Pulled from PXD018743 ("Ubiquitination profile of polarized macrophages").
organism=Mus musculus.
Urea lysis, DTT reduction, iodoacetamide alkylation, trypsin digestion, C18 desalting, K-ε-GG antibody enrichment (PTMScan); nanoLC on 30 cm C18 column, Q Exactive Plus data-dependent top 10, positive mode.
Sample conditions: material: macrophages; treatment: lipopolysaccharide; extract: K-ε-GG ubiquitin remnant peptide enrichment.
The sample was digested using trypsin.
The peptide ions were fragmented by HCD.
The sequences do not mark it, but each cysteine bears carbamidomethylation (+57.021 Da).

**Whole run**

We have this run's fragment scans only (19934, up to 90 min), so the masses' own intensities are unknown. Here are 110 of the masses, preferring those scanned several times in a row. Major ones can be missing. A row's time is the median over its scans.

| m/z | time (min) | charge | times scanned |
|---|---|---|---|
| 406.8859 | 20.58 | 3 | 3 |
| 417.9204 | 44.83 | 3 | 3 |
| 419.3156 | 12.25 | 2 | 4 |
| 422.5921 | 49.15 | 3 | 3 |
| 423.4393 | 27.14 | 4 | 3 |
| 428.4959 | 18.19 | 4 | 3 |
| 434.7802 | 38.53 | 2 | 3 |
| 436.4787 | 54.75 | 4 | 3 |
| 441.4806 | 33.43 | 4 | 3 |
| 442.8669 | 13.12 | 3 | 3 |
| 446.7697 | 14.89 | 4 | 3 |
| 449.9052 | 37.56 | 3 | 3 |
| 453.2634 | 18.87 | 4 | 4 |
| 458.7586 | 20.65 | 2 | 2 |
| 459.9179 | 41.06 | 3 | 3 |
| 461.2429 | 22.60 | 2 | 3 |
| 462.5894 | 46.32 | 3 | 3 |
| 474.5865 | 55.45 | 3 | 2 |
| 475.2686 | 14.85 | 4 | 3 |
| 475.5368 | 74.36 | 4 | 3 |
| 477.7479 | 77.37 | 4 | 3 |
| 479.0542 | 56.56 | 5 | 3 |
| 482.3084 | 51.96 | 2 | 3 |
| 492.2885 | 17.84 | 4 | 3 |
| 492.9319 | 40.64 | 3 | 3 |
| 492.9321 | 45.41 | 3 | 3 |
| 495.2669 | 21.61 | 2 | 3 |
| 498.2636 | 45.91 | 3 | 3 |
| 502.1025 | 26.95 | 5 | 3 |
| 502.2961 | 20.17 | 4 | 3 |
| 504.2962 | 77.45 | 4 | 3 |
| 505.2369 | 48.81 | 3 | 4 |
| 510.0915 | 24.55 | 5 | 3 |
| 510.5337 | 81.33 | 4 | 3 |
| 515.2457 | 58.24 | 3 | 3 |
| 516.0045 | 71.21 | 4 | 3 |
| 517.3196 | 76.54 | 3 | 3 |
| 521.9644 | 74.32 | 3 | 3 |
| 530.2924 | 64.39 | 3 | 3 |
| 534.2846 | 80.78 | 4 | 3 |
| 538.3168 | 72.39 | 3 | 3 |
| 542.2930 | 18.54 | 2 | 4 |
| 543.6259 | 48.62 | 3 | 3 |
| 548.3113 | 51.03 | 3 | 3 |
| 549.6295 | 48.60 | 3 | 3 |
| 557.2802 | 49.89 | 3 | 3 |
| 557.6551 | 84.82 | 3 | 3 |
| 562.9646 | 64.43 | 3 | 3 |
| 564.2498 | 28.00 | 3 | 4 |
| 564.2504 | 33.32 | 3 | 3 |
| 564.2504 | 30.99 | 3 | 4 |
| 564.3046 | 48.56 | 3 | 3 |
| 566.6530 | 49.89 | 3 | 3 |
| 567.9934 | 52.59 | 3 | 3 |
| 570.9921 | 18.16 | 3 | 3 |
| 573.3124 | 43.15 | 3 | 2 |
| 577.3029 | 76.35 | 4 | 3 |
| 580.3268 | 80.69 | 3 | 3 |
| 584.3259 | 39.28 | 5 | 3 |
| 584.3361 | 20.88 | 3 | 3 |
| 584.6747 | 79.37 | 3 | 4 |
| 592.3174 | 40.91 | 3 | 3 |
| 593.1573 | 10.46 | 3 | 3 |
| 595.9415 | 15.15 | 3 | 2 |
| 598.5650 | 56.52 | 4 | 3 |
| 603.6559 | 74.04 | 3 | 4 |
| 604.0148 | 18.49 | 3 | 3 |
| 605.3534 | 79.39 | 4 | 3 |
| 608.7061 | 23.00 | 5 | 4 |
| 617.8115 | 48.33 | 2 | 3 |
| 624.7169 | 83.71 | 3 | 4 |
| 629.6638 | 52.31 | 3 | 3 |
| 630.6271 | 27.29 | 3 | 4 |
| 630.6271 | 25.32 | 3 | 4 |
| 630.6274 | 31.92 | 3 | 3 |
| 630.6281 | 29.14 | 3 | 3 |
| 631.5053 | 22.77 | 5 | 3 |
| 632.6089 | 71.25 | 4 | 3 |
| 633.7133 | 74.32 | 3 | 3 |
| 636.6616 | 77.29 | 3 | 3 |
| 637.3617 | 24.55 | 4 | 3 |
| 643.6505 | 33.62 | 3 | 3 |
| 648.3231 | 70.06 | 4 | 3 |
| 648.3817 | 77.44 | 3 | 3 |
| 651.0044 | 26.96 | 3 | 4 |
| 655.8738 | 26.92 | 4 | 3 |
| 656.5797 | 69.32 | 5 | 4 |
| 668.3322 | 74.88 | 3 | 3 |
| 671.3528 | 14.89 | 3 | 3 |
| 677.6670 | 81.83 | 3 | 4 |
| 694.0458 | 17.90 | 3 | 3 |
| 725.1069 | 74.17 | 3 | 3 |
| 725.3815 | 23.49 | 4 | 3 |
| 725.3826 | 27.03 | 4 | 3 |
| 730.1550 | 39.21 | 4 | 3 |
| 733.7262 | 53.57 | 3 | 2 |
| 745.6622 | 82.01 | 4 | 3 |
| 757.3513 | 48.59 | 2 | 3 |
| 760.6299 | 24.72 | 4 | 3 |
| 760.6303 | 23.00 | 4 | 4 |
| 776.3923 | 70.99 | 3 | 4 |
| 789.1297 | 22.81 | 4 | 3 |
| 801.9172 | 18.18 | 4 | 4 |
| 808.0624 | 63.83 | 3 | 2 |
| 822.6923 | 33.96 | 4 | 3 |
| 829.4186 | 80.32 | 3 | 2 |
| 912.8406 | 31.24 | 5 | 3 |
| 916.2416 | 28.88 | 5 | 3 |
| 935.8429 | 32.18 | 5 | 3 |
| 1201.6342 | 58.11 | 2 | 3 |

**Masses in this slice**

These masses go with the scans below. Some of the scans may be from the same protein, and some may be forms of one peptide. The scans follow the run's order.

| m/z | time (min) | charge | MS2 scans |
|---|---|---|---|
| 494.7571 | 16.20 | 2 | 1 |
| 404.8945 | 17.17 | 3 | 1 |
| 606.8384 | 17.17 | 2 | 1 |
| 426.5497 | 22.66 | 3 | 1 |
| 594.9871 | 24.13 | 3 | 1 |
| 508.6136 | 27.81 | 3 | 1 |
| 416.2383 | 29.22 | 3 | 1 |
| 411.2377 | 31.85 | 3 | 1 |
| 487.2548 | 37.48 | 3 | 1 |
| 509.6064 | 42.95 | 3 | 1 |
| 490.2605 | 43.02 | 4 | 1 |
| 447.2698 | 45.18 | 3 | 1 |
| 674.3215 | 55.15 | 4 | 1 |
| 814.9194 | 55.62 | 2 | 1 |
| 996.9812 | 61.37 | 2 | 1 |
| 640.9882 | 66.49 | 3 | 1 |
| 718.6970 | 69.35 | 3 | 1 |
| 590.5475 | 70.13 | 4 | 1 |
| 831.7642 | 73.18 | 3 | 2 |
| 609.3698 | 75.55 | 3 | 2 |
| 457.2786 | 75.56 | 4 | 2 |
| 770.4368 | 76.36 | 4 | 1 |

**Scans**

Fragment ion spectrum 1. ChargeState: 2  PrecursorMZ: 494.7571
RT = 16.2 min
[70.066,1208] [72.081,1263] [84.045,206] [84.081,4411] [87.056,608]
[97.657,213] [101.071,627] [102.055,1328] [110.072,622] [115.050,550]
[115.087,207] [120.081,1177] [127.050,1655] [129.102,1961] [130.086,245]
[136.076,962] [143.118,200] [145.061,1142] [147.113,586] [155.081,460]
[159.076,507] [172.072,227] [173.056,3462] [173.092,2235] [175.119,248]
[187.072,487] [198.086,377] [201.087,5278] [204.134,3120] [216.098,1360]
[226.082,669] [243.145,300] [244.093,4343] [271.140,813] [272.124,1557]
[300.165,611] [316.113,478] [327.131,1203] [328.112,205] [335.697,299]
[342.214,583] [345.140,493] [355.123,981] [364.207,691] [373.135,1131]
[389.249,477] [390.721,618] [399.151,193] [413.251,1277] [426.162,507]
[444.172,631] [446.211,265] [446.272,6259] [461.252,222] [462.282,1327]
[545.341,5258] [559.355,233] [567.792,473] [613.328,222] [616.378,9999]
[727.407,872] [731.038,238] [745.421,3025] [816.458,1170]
Peak annotations:
y5: 616.378
y3: 446.272
int(AE): 201.087
y4: 545.341
imm. K-NH3: 84.081
b3: 244.093
b2: 173.056
y2: 204.134
y6: 745.421
int(AE-CO): 173.092
y1-H2O: 129.102
int(AEA): 272.124
a3: 216.098
imm. E: 102.055
int(AVK[GG]): 413.251
imm. V: 72.081
y7: 816.458
a2: 145.061
b4: 373.135
b4-H2O: 355.123
y6-H2O: 727.407
y6-H2O^2+: 364.207
b3-H2O: 226.082
b5: 444.172
int(K[GG]G): 300.165
y1: 147.113
int(VK[GG]): 342.214
int(DA-CO): 159.076
b5-H2O: 426.162
a4: 345.140
int(DA): 187.072
int(DAE): 316.113
y1-NH3: 130.086
imm. E-H2O: 84.045
Hits:
1) GDAEAVK[GG]GK (confidence 0.99)

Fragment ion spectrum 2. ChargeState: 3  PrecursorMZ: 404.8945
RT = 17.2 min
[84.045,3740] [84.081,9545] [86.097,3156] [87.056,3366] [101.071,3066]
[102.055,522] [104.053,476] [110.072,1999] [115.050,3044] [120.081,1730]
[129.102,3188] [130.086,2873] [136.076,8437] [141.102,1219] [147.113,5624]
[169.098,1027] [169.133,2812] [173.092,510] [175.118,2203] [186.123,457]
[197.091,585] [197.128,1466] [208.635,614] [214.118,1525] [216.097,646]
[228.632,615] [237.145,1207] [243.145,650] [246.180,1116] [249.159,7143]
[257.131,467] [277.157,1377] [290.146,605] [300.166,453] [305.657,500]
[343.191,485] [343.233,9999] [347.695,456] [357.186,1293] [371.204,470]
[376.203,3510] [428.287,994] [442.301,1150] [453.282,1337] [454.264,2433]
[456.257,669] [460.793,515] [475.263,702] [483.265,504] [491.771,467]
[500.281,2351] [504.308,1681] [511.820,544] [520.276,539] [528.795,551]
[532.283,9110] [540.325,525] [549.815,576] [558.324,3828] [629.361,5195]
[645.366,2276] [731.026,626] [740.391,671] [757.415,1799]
Peak annotations:
y3: 343.233
imm. K-NH3: 84.081
y1: 147.113
y6: 629.361
y5: 558.324
imm. Q-NH3: 84.045
imm. N: 87.056
y1-H2O: 129.102
imm. Q: 101.071
y1-NH3: 130.086
y4-NH3: 454.264
y8^2+: 500.281
y7: 757.415
b2: 214.118
y4-H2O: 453.282
y2: 246.180
y7-NH3: 740.391
b3: 456.257
b3^2+: 228.632
b2-NH3: 197.091
y8-NH3^2+: 491.771
a2: 186.123
Hits:
1) VNK[GG]QASQPVK (confidence 0.99)

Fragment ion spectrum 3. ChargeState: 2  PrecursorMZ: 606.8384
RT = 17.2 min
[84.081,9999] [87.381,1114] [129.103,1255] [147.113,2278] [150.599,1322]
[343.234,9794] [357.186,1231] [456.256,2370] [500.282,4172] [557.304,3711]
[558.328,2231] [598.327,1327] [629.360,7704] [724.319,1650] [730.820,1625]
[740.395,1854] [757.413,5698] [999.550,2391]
Same neutral mass as scan 2, in a different charge state and at about the same time. Shared peaks include that scan's b3, y1, y3, y5, y6, y7 and y8^2+.
Peak annotations:
imm. K-NH3: 84.081
y3: 343.234
y6: 629.360
y7: 757.413
y8^2+: 500.282
y9^2+: 557.304
y8: 999.550
b3: 456.256
y1: 147.113
y5: 558.328
y7-NH3: 740.395
precursor-NH3^2+: 598.327
y1-H2O: 129.103
int(NK[GG]): 357.186
Hits:
1) VNK[GG]QASQPVK (confidence 0.99)

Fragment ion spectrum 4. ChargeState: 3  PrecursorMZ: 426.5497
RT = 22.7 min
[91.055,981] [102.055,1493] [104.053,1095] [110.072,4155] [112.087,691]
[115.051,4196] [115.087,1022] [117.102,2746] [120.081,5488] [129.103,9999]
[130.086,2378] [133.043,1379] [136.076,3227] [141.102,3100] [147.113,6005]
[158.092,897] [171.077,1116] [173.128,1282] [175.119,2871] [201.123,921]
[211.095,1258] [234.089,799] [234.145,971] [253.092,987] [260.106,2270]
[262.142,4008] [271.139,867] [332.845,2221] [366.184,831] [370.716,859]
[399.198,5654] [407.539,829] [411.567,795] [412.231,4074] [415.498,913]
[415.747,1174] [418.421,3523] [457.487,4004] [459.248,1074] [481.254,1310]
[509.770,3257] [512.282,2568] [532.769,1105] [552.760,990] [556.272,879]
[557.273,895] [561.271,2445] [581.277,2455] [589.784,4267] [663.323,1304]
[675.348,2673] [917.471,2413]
Peak annotations:
y1-H2O: 129.103
y1: 147.113
y3: 399.198
y8^2+: 589.784
imm. H: 110.072
y2: 262.142
y7^2+: 509.770
imm. Y: 136.076
y5: 675.348
y4: 512.282
y8-NH3^2+: 581.277
y1-NH3: 130.086
b2: 260.106
imm. C(cam): 133.043
y6^2+: 459.248
Hits:
1) VCTK[GG]YIHDK (confidence 0.99)

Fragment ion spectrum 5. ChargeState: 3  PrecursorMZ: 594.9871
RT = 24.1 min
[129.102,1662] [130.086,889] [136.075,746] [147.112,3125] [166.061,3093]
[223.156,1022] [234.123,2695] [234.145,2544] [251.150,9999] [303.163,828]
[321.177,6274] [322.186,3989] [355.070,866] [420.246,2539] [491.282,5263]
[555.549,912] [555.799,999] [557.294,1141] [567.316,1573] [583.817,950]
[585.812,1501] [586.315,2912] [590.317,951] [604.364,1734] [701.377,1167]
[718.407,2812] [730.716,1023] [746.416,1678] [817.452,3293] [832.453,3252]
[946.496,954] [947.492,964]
Peak annotations:
b2: 251.150
y3: 321.177
y5: 491.282
b3: 322.186
y8: 832.453
y1: 147.112
y7: 718.407
y2: 234.145
y4: 420.246
y6: 604.364
y1-H2O: 129.102
y10-H2O^2+: 585.812
y7-NH3: 701.377
y15^3+: 557.294
a2: 223.156
y9 isotope: 947.492
y9: 946.496
y1-NH3: 130.086
y3-H2O: 303.163
Hits:
1) LHAATTK[GG]NNNLAVSSK (confidence 0.99)

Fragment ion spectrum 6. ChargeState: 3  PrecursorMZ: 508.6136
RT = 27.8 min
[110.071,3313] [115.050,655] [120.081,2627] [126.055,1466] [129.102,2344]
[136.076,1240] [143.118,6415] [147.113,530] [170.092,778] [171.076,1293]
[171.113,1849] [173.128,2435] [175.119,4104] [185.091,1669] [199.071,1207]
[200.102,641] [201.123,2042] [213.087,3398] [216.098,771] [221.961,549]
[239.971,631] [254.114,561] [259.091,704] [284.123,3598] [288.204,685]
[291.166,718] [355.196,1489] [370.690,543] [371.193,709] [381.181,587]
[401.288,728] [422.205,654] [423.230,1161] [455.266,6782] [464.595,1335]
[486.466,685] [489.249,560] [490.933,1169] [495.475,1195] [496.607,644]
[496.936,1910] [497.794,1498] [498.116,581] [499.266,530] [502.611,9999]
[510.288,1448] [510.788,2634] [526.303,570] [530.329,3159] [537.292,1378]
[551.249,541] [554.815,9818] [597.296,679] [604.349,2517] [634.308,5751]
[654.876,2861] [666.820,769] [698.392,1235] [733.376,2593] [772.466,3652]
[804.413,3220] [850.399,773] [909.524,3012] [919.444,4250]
Peak annotations:
precursor-H2O^3+: 502.611
y8^2+: 554.815
y6^2+: 455.266
int(VA-CO): 143.118
y1: 175.119
y5: 772.466
imm. H: 110.071
y4: 530.329
y6: 909.524
y10^2+: 654.876
y9^2+: 604.349
int(TV-CO): 173.128
int(TV): 201.123
int(VA): 171.113
y7-H2O^2+: 510.288
y11^2+: 698.392
b2-NH3: 199.071
b2: 216.098
y3: 401.288
y2: 288.204
b6-H2O: 597.296
int(AQ): 200.102
Hits:
1) QSTVAQHK[GG]ELLR (confidence 0.99)

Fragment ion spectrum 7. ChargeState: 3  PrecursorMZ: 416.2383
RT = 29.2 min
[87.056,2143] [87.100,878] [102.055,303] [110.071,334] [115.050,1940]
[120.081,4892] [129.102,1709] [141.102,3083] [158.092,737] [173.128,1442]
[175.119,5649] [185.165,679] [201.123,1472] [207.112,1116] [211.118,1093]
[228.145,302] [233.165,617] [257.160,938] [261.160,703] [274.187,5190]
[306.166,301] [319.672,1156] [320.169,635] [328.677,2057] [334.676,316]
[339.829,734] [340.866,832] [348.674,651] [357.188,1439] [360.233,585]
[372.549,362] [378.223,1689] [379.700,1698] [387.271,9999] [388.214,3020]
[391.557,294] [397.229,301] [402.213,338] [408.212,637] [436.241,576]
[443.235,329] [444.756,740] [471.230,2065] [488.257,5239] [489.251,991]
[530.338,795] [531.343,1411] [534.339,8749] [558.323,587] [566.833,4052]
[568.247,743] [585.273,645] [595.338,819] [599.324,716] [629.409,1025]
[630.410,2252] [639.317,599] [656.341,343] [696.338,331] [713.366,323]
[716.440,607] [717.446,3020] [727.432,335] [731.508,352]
Peak annotations:
y3: 387.271
y4: 534.339
y1: 175.119
y2: 274.187
imm. F: 120.081
imm. N: 87.056
b4: 471.230
b3: 357.188
b2-NH3: 211.118
y2-NH3: 257.160
y1-NH3: 158.092
int(FI): 261.160
b5-NH3^2+: 348.674
int(FI-CO): 233.165
b5-NH3: 696.338
a4: 443.235
b5: 713.366
imm. E: 102.055
b2: 228.145
Hits:
1) ARENK[GG]FIVR (confidence 0.99)

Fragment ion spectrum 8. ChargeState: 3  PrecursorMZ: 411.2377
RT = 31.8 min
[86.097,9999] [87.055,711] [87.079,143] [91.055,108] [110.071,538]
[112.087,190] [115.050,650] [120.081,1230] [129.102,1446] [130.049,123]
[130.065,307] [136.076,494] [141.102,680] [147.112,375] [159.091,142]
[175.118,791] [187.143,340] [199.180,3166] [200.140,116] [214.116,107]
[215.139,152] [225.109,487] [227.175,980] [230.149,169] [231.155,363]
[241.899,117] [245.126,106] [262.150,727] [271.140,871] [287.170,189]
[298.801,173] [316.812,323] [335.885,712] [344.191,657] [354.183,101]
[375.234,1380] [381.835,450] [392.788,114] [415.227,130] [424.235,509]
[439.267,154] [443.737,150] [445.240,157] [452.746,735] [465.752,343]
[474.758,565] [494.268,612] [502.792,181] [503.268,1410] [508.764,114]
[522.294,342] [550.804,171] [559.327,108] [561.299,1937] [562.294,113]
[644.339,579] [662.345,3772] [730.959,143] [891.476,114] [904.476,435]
Peak annotations:
imm. L/I: 86.097
y6: 662.345
a2: 199.180
y5: 561.299
y8^2+: 503.268
y3: 375.234
b2: 227.175
y1: 175.118
y7^2+: 452.746
y2: 262.150
int(TK[GG]): 344.191
y8-H2O^2+: 494.268
y6-H2O: 644.339
y7: 904.476
int(LT-CO): 187.143
imm. R-NH3: 112.087
y9-H2O^2+: 550.804
int(TK[GG]T): 445.240
int(LT): 215.139
y7-H2O^2+: 443.737
y2-NH3: 245.126
Hits:
1) ILTK[GG]TGELSR (confidence 0.99)

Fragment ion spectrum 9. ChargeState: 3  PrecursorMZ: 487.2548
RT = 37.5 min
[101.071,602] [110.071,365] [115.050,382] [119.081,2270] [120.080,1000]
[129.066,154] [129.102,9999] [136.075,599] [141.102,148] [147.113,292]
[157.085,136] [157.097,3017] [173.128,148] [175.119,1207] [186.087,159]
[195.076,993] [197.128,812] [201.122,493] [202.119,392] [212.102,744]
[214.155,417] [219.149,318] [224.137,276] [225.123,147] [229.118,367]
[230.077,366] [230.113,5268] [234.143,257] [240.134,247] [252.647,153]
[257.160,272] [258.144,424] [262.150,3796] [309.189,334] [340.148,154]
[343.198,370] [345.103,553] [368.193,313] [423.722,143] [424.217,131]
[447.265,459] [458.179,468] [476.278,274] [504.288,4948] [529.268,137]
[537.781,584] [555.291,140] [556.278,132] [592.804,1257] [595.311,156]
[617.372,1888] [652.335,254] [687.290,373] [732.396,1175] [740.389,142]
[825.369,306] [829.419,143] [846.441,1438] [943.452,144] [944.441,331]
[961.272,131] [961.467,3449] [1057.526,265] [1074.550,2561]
Peak annotations:
a2: 129.102
int(TQ): 230.113
y3: 504.288
y2: 262.150
y7: 961.467
b2: 157.097
y8: 1074.550
y4: 617.372
y6: 846.441
y9-H2O^2+: 592.804
y1: 175.119
y5: 732.396
int(TQ-H2O): 212.102
imm. Q: 101.071
y8^2+: 537.781
int(DND): 345.103
int(VT): 201.122
b3: 258.144
int(TQ-CO): 202.119
int(TQI): 343.198
int(ID): 229.118
int(DN): 230.077
y4^2+: 309.189
y7-NH3: 944.441
b4-H2O: 368.193
b8-H2O: 825.369
y8-NH3: 1057.526
y10^2+: 652.335
b3-H2O: 240.134
y3^2+: 252.647
int(VT-CO): 173.128
y7-H2O: 943.452
y6-NH3: 829.419
y6^2+: 423.722
y8-NH3^2+: 529.268
Hits:
1) GVTQIDNDLK[GG]SR (confidence 0.99)

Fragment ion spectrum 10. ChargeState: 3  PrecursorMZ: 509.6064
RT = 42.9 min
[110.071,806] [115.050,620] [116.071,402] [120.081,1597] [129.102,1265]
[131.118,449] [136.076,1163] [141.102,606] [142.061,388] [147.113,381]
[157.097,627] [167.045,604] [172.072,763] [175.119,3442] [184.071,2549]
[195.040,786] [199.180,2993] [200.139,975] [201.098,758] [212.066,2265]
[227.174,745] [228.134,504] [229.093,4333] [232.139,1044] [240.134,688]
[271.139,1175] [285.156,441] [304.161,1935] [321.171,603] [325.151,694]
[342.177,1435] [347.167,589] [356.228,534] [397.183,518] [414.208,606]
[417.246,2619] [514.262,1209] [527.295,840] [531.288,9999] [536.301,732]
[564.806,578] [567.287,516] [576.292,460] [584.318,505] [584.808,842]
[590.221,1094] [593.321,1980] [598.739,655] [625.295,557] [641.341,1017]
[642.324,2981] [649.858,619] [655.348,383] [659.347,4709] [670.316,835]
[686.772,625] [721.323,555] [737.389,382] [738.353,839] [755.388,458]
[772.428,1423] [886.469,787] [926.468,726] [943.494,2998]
Peak annotations:
y4: 531.288
y5: 659.347
b2: 229.093
y1: 175.119
y8: 943.494
y5-NH3: 642.324
y3: 417.246
b2-NH3: 212.066
y9^2+: 593.321
y2: 304.161
b3: 342.177
y6: 772.428
y4-NH3: 514.262
b5: 641.341
int(NL-CO): 200.139
y9-NH3^2+: 584.808
int(NLK[GG]G): 527.295
b6-NH3: 738.353
y7: 886.469
int(GN): 172.072
a2: 201.098
y8-NH3: 926.468
b3-NH3: 325.151
y10^2+: 649.858
int(K[GG]GN): 414.208
b5^2+: 321.171
int(LK[GG]): 356.228
b4-NH3: 567.287
b4: 584.318
int(NL): 228.134
int(GNL): 285.156
Hits:
1) NNLK[GG]GNLQNLER (confidence 0.99)

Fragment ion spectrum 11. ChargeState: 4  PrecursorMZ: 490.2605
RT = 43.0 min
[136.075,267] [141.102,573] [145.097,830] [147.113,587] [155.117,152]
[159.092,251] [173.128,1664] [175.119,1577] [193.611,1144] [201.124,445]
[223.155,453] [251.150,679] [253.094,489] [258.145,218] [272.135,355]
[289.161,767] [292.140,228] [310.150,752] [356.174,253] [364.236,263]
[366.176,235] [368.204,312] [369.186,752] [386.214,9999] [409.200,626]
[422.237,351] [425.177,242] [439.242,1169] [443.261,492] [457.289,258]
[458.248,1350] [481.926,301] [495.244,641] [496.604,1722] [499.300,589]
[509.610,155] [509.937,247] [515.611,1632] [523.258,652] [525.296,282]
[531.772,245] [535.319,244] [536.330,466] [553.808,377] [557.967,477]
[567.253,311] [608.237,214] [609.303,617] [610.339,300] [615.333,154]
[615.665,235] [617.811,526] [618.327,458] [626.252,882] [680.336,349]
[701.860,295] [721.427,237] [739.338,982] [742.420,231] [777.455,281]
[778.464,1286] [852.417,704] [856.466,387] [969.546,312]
Peak annotations:
y3: 386.214
y1: 175.119
y3^2+: 193.611
b7: 739.338
b6: 626.252
a2: 145.097
y2: 289.161
y3-NH3: 369.186
b3: 310.150
b8: 852.417
int(LH): 251.150
b9^2+: 495.244
b11^2+: 609.303
y4: 499.300
int(HD): 253.094
int(LH-CO): 223.155
y6: 856.466
y8^2+: 553.808
y2-NH3: 272.135
y7: 969.546
y3-H2O: 368.204
y9^2+: 610.339
int(ILH): 364.236
b4: 425.177
int(HID): 366.176
b3-H2O: 292.140
b6-H2O: 608.237
Hits:
1) TAHDSNILHIDK[GG]LPNR (confidence 0.99)

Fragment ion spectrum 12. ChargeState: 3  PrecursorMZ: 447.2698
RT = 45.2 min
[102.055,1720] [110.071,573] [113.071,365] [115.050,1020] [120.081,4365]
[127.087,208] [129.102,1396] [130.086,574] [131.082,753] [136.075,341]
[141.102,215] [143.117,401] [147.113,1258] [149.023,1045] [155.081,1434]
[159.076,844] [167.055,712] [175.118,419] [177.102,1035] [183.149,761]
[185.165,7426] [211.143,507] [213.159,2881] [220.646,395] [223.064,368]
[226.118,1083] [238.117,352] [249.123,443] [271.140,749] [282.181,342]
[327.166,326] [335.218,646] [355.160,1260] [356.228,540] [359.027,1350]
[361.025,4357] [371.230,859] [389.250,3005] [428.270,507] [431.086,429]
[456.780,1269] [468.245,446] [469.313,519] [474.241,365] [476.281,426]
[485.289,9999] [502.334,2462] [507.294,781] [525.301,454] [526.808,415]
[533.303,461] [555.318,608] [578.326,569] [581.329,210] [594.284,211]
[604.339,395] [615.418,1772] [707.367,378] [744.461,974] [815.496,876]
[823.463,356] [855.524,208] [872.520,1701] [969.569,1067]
Peak annotations:
y8^2+: 485.289
a2: 185.165
y2: 389.250
b2: 213.159
y3: 502.334
y4: 615.418
imm. E: 102.055
y7: 872.520
int(PG): 155.081
y1-H2O: 129.102
int(PGAE): 355.160
y1: 147.113
int(PGA): 226.118
y8: 969.569
y5: 744.461
y6: 815.496
b4: 371.230
int(GT): 159.076
b6-H2O: 507.294
int(GT-CO): 131.082
y10-H2O^2+: 555.318
y1-NH3: 130.086
b7-H2O: 578.326
int(LK[GG]): 356.228
int(LLK[GG]): 469.313
b6: 525.301
int(PGAEL): 468.245
y8-H2O^2+: 476.281
y9-H2O^2+: 526.808
b8-H2O: 707.367
int(TPGA): 327.166
int(PGAELL): 581.329
int(PG-CO): 127.087
Hits:
1) LVGTPGAELLK[GG]K (confidence 0.99)

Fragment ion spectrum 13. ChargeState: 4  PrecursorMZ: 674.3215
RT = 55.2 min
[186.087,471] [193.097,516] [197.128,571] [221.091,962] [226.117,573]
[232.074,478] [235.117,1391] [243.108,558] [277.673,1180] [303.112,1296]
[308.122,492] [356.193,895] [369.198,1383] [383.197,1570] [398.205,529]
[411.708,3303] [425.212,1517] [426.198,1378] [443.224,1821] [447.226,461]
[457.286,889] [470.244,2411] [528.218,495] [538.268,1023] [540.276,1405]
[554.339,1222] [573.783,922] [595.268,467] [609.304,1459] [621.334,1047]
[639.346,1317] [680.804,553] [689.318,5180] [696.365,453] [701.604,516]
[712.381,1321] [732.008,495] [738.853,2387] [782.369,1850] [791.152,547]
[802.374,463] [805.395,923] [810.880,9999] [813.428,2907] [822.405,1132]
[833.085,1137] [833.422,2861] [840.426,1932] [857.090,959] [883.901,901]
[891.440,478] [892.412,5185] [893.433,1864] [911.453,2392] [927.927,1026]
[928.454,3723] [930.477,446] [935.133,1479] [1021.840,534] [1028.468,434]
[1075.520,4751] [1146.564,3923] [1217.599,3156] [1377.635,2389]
Peak annotations:
y14^2+: 810.880
y15^2+: 892.412
y11^2+: 689.318
y8: 1075.520
y9: 1146.564
y7: 928.454
y10: 1217.599
y6: 813.428
y4: 470.244
b10: 911.453
y11: 1377.635
y12^2+: 738.853
b9: 840.426
b10-H2O: 893.433
y13^2+: 782.369
b4: 443.224
b4-H2O: 425.212
y10^2+: 609.304
b5: 540.276
y3: 369.198
b4-NH3: 426.198
y5: 712.381
b6: 639.346
int(CAA): 303.112
b9-H2O: 822.405
b6-H2O: 621.334
y16^2+: 927.927
y8^2+: 538.268
int(YG): 221.091
y9^2+: 573.783
y15-NH3^2+: 883.901
b3: 356.193
int(PV): 197.128
b2: 243.108
y11-NH3^2+: 680.804
int(PVGSG): 398.205
int(YG-CO): 193.097
int(YGS): 308.122
int(CA): 232.074
y15^3+: 595.268
y14-NH3^2+: 802.374
b7: 696.365
y19^2+: 1028.468
Hits:
1) QNLSPVGSGAYGSVCAAFDTK[GG]TGHR (confidence 0.99)

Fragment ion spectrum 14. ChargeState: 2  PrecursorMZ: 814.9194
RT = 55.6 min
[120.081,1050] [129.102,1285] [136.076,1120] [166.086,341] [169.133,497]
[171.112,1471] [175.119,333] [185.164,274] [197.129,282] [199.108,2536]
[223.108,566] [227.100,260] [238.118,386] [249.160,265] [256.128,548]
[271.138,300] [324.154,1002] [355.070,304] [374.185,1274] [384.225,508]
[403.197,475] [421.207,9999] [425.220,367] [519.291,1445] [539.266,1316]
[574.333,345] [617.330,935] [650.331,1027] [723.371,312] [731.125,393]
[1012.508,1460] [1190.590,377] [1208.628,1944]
Peak annotations:
y4: 421.207
int(PT): 199.108
b10: 1208.628
int(PT-CO): 171.112
b8: 1012.508
imm. F: 120.081
y3: 324.154
y6: 617.330
y2: 223.108
int(PTG): 256.128
int(QLAA): 384.225
int(PV-CO): 169.133
y4-H2O: 403.197
int(PTG-H2O): 238.118
y1: 166.086
b5-H2O: 723.371
int(PV): 197.129
Hits:
1) EK[GG]QQLAAEPVPTGF (confidence 0.90)

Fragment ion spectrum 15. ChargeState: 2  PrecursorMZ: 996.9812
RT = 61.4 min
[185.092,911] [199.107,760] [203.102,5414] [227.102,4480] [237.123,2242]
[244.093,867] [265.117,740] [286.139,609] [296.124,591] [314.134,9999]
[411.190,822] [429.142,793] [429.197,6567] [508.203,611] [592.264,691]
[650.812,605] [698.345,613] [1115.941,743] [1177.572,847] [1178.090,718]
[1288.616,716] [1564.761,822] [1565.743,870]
Peak annotations:
y3-H2O: 314.134
y4: 429.197
y2: 203.102
int(PE): 227.102
y2-H2O: 185.092
int(EN): 244.093
y4-H2O: 411.190
b12: 1564.761
int(PE-CO): 199.107
b10: 1288.616
y5: 592.264
int(GDL): 286.139
Hits:
1) LFQK[GG]LEENGDLYPESP (confidence 0.90)

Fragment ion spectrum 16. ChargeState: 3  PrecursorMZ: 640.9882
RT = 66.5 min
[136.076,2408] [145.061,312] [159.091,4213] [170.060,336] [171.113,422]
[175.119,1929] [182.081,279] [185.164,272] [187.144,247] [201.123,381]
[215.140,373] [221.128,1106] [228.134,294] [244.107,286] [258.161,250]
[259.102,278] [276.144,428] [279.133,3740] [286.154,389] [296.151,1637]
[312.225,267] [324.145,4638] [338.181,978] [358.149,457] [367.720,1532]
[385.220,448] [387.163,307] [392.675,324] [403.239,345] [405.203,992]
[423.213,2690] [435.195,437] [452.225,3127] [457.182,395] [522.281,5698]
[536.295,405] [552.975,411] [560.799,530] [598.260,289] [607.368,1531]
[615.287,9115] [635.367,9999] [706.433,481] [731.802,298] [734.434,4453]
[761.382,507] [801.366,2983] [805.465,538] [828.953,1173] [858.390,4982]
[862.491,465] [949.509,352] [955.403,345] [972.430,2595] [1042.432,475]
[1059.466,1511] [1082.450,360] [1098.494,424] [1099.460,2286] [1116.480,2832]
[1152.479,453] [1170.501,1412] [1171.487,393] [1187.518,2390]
Peak annotations:
b5: 635.367
y4: 615.287
b4: 522.281
y6: 858.390
b2: 324.145
b6: 734.434
imm. W: 159.091
y3: 452.225
y5: 801.366
y9: 1116.480
b3: 423.213
y7: 972.430
imm. Y: 136.076
y10: 1187.518
y9-NH3: 1099.460
y1: 175.119
a2: 296.151
b6^2+: 367.720
a5: 607.368
y8: 1059.466
y10-NH3: 1170.501
b3-H2O: 405.203
y2: 338.181
b7: 805.465
b11^2+: 560.799
y8-NH3: 1042.432
b8: 862.491
int(NGW): 358.149
int(WVV): 385.220
y3-NH3: 435.195
int(VA): 171.113
int(WV): 286.154
b7^2+: 403.239
y7-NH3: 955.403
y5-NH3^2+: 392.675
int(GS): 145.061
int(VAG): 228.134
y4-NH3: 598.260
int(GW): 244.107
int(GSN): 259.102
int(VVI): 312.225
int(WV-CO): 258.161
Hits:
1) HWVVIVAGSNGWYNYR (confidence 0.99)

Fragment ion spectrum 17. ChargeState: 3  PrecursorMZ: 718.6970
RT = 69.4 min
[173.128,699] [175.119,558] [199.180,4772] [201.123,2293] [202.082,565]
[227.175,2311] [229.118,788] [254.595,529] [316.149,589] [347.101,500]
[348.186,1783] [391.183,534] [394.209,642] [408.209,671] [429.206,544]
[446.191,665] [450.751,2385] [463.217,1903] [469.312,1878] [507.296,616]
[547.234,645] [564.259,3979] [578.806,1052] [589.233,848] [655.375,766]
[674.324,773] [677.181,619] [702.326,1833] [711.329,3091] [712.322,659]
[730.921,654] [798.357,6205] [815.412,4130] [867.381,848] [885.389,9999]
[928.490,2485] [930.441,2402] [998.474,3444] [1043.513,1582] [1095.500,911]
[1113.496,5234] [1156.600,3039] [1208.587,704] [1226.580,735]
Peak annotations:
y8: 885.389
y7: 798.357
y10: 1113.496
a2: 199.180
b6: 815.412
y5: 564.259
y9: 998.474
y6: 711.329
b9: 1156.600
b7: 928.490
b2: 227.175
int(LS): 201.123
y4: 463.217
b3: 469.312
y3: 348.186
b9^2+: 578.806
y10-H2O: 1095.500
y8-H2O: 867.381
int(LD): 229.118
b5: 655.375
y11: 1226.580
y11-H2O: 1208.587
int(LS-CO): 173.128
b6^2+: 408.209
y4-NH3: 446.191
y5-NH3: 547.234
int(DLS): 316.149
int(NS): 202.082
int(K[GG]GE): 429.206
int(GEC): 347.101
Hits:
1) ILK[GG]GECLLDLSSFTDNSK (confidence 0.99)

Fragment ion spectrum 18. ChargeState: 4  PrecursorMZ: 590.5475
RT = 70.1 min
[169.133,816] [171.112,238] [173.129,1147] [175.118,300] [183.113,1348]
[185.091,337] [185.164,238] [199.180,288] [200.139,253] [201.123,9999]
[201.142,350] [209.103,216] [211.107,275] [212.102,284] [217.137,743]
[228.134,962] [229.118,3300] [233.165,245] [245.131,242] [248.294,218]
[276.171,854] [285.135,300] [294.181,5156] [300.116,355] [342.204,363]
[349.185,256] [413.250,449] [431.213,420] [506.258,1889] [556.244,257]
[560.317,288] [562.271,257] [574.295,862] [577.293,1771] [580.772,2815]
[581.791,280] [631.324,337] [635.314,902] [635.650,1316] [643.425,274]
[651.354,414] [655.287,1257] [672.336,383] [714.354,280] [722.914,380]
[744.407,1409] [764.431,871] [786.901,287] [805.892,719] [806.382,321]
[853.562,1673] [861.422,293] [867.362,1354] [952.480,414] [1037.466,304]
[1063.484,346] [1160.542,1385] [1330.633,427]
Peak annotations:
a2: 201.123
y2: 294.181
b2: 229.118
y10^2+: 580.772
y4: 506.258
y5: 577.293
int(PSFK[GG]GL): 744.407
y10: 1160.542
y16^3+ isotope: 635.650
int(PSDFHA): 655.287
int(LN): 228.134
y16^3+: 635.314
int(PSFK[GG]): 574.295
y2-H2O: 276.171
int(K[GG]GL): 413.250
y12: 1330.633
y7^2+: 431.213
y16^2+: 952.480
b3: 342.204
int(PSD): 300.116
y9: 1063.484
int(PS): 185.091
int(FH): 285.135
y7: 861.422
int(FK[GG]GL): 560.317
y13^2+: 786.901
int(NP): 212.102
y6: 714.354
b2-H2O: 211.107
int(LN-CO): 200.139
int(GL): 171.112
int(HA): 209.103
Hits:
1) DLLNPSFK[GG]GLPSDFHAPDFK (confidence 0.99)

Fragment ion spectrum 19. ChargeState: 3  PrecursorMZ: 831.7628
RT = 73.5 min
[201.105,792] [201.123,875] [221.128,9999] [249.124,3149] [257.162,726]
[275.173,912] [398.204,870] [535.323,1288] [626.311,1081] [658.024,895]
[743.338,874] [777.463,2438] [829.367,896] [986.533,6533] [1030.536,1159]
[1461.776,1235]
Peak annotations:
a2: 221.128
y16^2+: 986.533
b2: 249.124
y5: 777.463
y4: 535.323
y11: 1461.776
y2: 275.173
int(PTAQ): 398.204
y2-H2O: 257.162
Hits:
1) TFWSPTAQLDAQQEIK[GG]LFQK (confidence 0.90)

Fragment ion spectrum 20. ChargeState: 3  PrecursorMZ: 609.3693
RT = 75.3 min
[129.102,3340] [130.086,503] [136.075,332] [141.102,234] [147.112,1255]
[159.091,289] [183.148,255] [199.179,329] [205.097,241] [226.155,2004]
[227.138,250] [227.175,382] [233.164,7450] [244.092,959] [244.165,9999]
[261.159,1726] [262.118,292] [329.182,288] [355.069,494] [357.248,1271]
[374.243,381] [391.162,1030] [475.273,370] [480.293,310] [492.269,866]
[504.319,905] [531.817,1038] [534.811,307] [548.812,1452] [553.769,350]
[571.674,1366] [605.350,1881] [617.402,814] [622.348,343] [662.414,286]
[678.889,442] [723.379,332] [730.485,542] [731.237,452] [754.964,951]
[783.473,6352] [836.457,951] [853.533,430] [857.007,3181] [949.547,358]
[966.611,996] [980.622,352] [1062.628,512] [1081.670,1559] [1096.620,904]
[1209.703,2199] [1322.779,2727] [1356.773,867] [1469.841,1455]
Peak annotations:
y2: 244.165
a2: 233.164
y14^2+: 783.473
y1-H2O: 129.102
y15^2+: 857.007
b12: 1322.779
b11: 1209.703
y2-H2O: 226.155
b11^2+: 605.350
b2: 261.159
y9: 1081.670
b13: 1469.841
b10^2+: 548.812
y15^3+: 571.674
y3: 357.248
y1: 147.112
int(FGGE): 391.162
int(GGE): 244.092
y13^2+: 754.964
y4: 504.319
b10: 1096.620
b9^2+: 492.269
y5: 617.402
y6: 730.485
y1-NH3: 130.086
int(IL): 227.175
int(LLF): 374.243
y8: 980.622
int(IL-CO): 199.179
int(IKTH): 480.293
int(FGG): 262.118
y2-NH3: 227.138
int(FG): 205.097
Hits:
1) IFGGEIKTHILLFLPK (confidence 0.99)

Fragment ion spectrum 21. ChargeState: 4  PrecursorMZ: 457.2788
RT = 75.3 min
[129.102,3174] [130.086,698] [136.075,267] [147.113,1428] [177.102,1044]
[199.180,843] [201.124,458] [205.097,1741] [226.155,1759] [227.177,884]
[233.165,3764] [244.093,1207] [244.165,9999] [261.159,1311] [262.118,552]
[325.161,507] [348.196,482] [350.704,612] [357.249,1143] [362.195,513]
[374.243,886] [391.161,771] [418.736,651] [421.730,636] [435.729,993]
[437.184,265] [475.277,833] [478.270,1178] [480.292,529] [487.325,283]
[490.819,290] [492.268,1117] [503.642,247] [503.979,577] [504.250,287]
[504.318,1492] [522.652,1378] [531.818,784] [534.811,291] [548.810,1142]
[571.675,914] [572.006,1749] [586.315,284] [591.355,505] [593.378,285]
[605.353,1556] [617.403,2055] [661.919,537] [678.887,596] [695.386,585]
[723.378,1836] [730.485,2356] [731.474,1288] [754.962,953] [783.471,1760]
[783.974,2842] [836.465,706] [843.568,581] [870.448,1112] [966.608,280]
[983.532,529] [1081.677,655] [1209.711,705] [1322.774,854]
Same neutral mass as scan 20, at another charge and at about the same time. Shared peaks include scan 20's y3, y4, y5, y6, y9, y13^2+, y14^2+ and y15^3+.
Peak annotations:
y2: 244.165
a2: 233.165
y1-H2O: 129.102
y14^2+ isotope: 783.974
y6: 730.485
y5: 617.403
y14^2+: 783.471
y2-H2O: 226.155
y15^3+ isotope: 572.006
int(FG): 205.097
b11^2+: 605.353
y4: 504.318
y1: 147.113
y14^3+: 522.652
b2: 261.159
int(GGE): 244.093
y3: 357.249
b10^2+: 548.810
b9^2+: 492.268
int(FG-CO): 177.102
y13^2+: 754.962
y15^3+: 571.675
int(LLF): 374.243
int(IL): 227.177
b12: 1322.774
int(IL-CO): 199.180
int(FGGE): 391.161
b11: 1209.711
y1-NH3: 130.086
y9: 1081.677
y7: 843.568
int(FGG): 262.118
int(IKTH): 480.292
b9: 983.532
y8^2+: 490.819
b5: 504.250
int(ILLF): 487.325
y13^3+: 503.642
Hits:
1) IFGGEIKTHILLFLPK (confidence 0.99)

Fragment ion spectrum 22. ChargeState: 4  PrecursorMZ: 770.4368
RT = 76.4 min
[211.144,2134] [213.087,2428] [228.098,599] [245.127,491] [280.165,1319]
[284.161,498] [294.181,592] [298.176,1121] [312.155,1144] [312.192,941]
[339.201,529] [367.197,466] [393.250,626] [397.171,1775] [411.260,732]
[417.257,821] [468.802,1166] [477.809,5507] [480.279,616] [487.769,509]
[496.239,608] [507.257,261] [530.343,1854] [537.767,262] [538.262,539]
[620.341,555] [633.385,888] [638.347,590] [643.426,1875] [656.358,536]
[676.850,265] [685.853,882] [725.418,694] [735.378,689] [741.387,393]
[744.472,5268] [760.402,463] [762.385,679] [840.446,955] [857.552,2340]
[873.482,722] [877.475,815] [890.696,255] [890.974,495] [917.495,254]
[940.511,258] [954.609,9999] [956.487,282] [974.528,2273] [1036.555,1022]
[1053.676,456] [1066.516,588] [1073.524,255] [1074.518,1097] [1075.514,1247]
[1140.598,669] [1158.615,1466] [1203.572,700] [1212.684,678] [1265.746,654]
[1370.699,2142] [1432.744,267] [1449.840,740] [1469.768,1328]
Peak annotations:
y7: 954.609
y7^2+: 477.809
y5: 744.472
int(PD): 213.087
y6: 857.552
int(PI): 211.144
y4: 643.426
y3: 530.343
int(PSPD): 397.171
int(SPI-H2O): 280.165
y7-H2O^2+: 468.802
int(PDV): 312.155
int(SPI): 298.176
int(LTP): 312.192
y10^2+: 633.385
y2: 417.257
y12: 1449.840
int(PISL): 411.260
y12^2+: 725.418
y10: 1265.746
int(PSPDV): 496.239
b3-H2O: 228.098
int(PPV): 294.181
b7-H2O: 638.347
b7: 656.358
y8: 1053.676
Hits:
1) ASSPISLPPVTHLDLTPSPDVPLTILK[GG]R (confidence 0.90)

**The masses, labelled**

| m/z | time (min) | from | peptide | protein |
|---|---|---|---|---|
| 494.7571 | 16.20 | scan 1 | GDAEAVK[GG]GK | Lgmn |
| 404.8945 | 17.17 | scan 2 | VNK[GG]QASQPVK | Wdr41 |
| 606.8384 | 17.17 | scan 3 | VNK[GG]QASQPVK | Wdr41 |
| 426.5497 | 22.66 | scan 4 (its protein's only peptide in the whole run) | VCTK[GG]YIHDK | Pmpcb (rests on one peptide) |
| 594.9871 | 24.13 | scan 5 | LHAATTK[GG]NNNLAVSSK | Atp6v1c1 |
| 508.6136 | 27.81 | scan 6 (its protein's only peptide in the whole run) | QSTVAQHK[GG]ELLR | G2e3 (rests on one peptide) |
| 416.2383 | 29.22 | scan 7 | ARENK[GG]FIVR | Atp6v1c1 |
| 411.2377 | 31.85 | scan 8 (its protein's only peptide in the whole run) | ILTK[GG]TGELSR | Hdac5 (rests on one peptide) |
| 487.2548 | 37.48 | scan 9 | GVTQIDNDLK[GG]SR | Atp6v1c1 |
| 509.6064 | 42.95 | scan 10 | NNLK[GG]GNLQNLER | Atp6v1c1 |
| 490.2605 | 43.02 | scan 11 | TAHDSNILHIDK[GG]LPNR | Wdr41 |
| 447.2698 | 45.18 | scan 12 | LVGTPGAELLK[GG]K | Mapk14 |
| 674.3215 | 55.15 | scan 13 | QNLSPVGSGAYGSVCAAFDTK[GG]TGHR | Mapk14 |
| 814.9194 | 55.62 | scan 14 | EK[GG]QQLAAEPVPTGF | Wdr41 |
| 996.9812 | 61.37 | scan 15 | LFQK[GG]LEENGDLYPESP | Wdr41 |
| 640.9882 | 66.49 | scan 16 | HWVVIVAGSNGWYNYR | Lgmn |
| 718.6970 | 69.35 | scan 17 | ILK[GG]GECLLDLSSFTDNSK | Rbl1 |
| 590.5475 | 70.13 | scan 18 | DLLNPSFK[GG]GLPSDFHAPDFK | Rbl1 |
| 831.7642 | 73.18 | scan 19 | TFWSPTAQLDAQQEIK[GG]LFQK | Wdr41 |
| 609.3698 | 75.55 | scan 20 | IFGGEIKTHILLFLPK | P4hb |
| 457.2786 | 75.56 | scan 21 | IFGGEIKTHILLFLPK | P4hb |
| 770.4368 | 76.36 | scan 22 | ASSPISLPPVTHLDLTPSPDVPLTILK[GG]R | Lgmn |

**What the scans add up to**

- Scans 1, 16 and 22: 3 peptides of Legumain (Lgmn, O89017). These scans cover residues 31-46, 121-129 and 292-319 of its 435 residues.
- Scans 2, 3, 11, 14, 15 and 19: 5 peptides of WD repeat-containing protein 41 (Wdr41, Q3UDP0). These scans cover residues 261-280, 320-335, 353-366, 375-384 and 445-460 of its 460 residues.
- Scans 5, 7, 9 and 10: 4 peptides of V-type proton ATPase subunit C 1 (Atp6v1c1, Q9Z1G3). These scans cover residues 22-37, 128-139, 144-155 and 241-249 of its 382 residues.
- Scans 12 and 13: 2 peptides of Mitogen-activated protein kinase 14 (Mapk14, P47811). These scans cover residues 25-49 and 238-249 of its 360 residues.
- Scans 17 and 18: 2 peptides of Retinoblastoma-like protein 1 (Rbl1, Q64701). These scans cover residues 221-240 and 283-300 of its 1063 residues.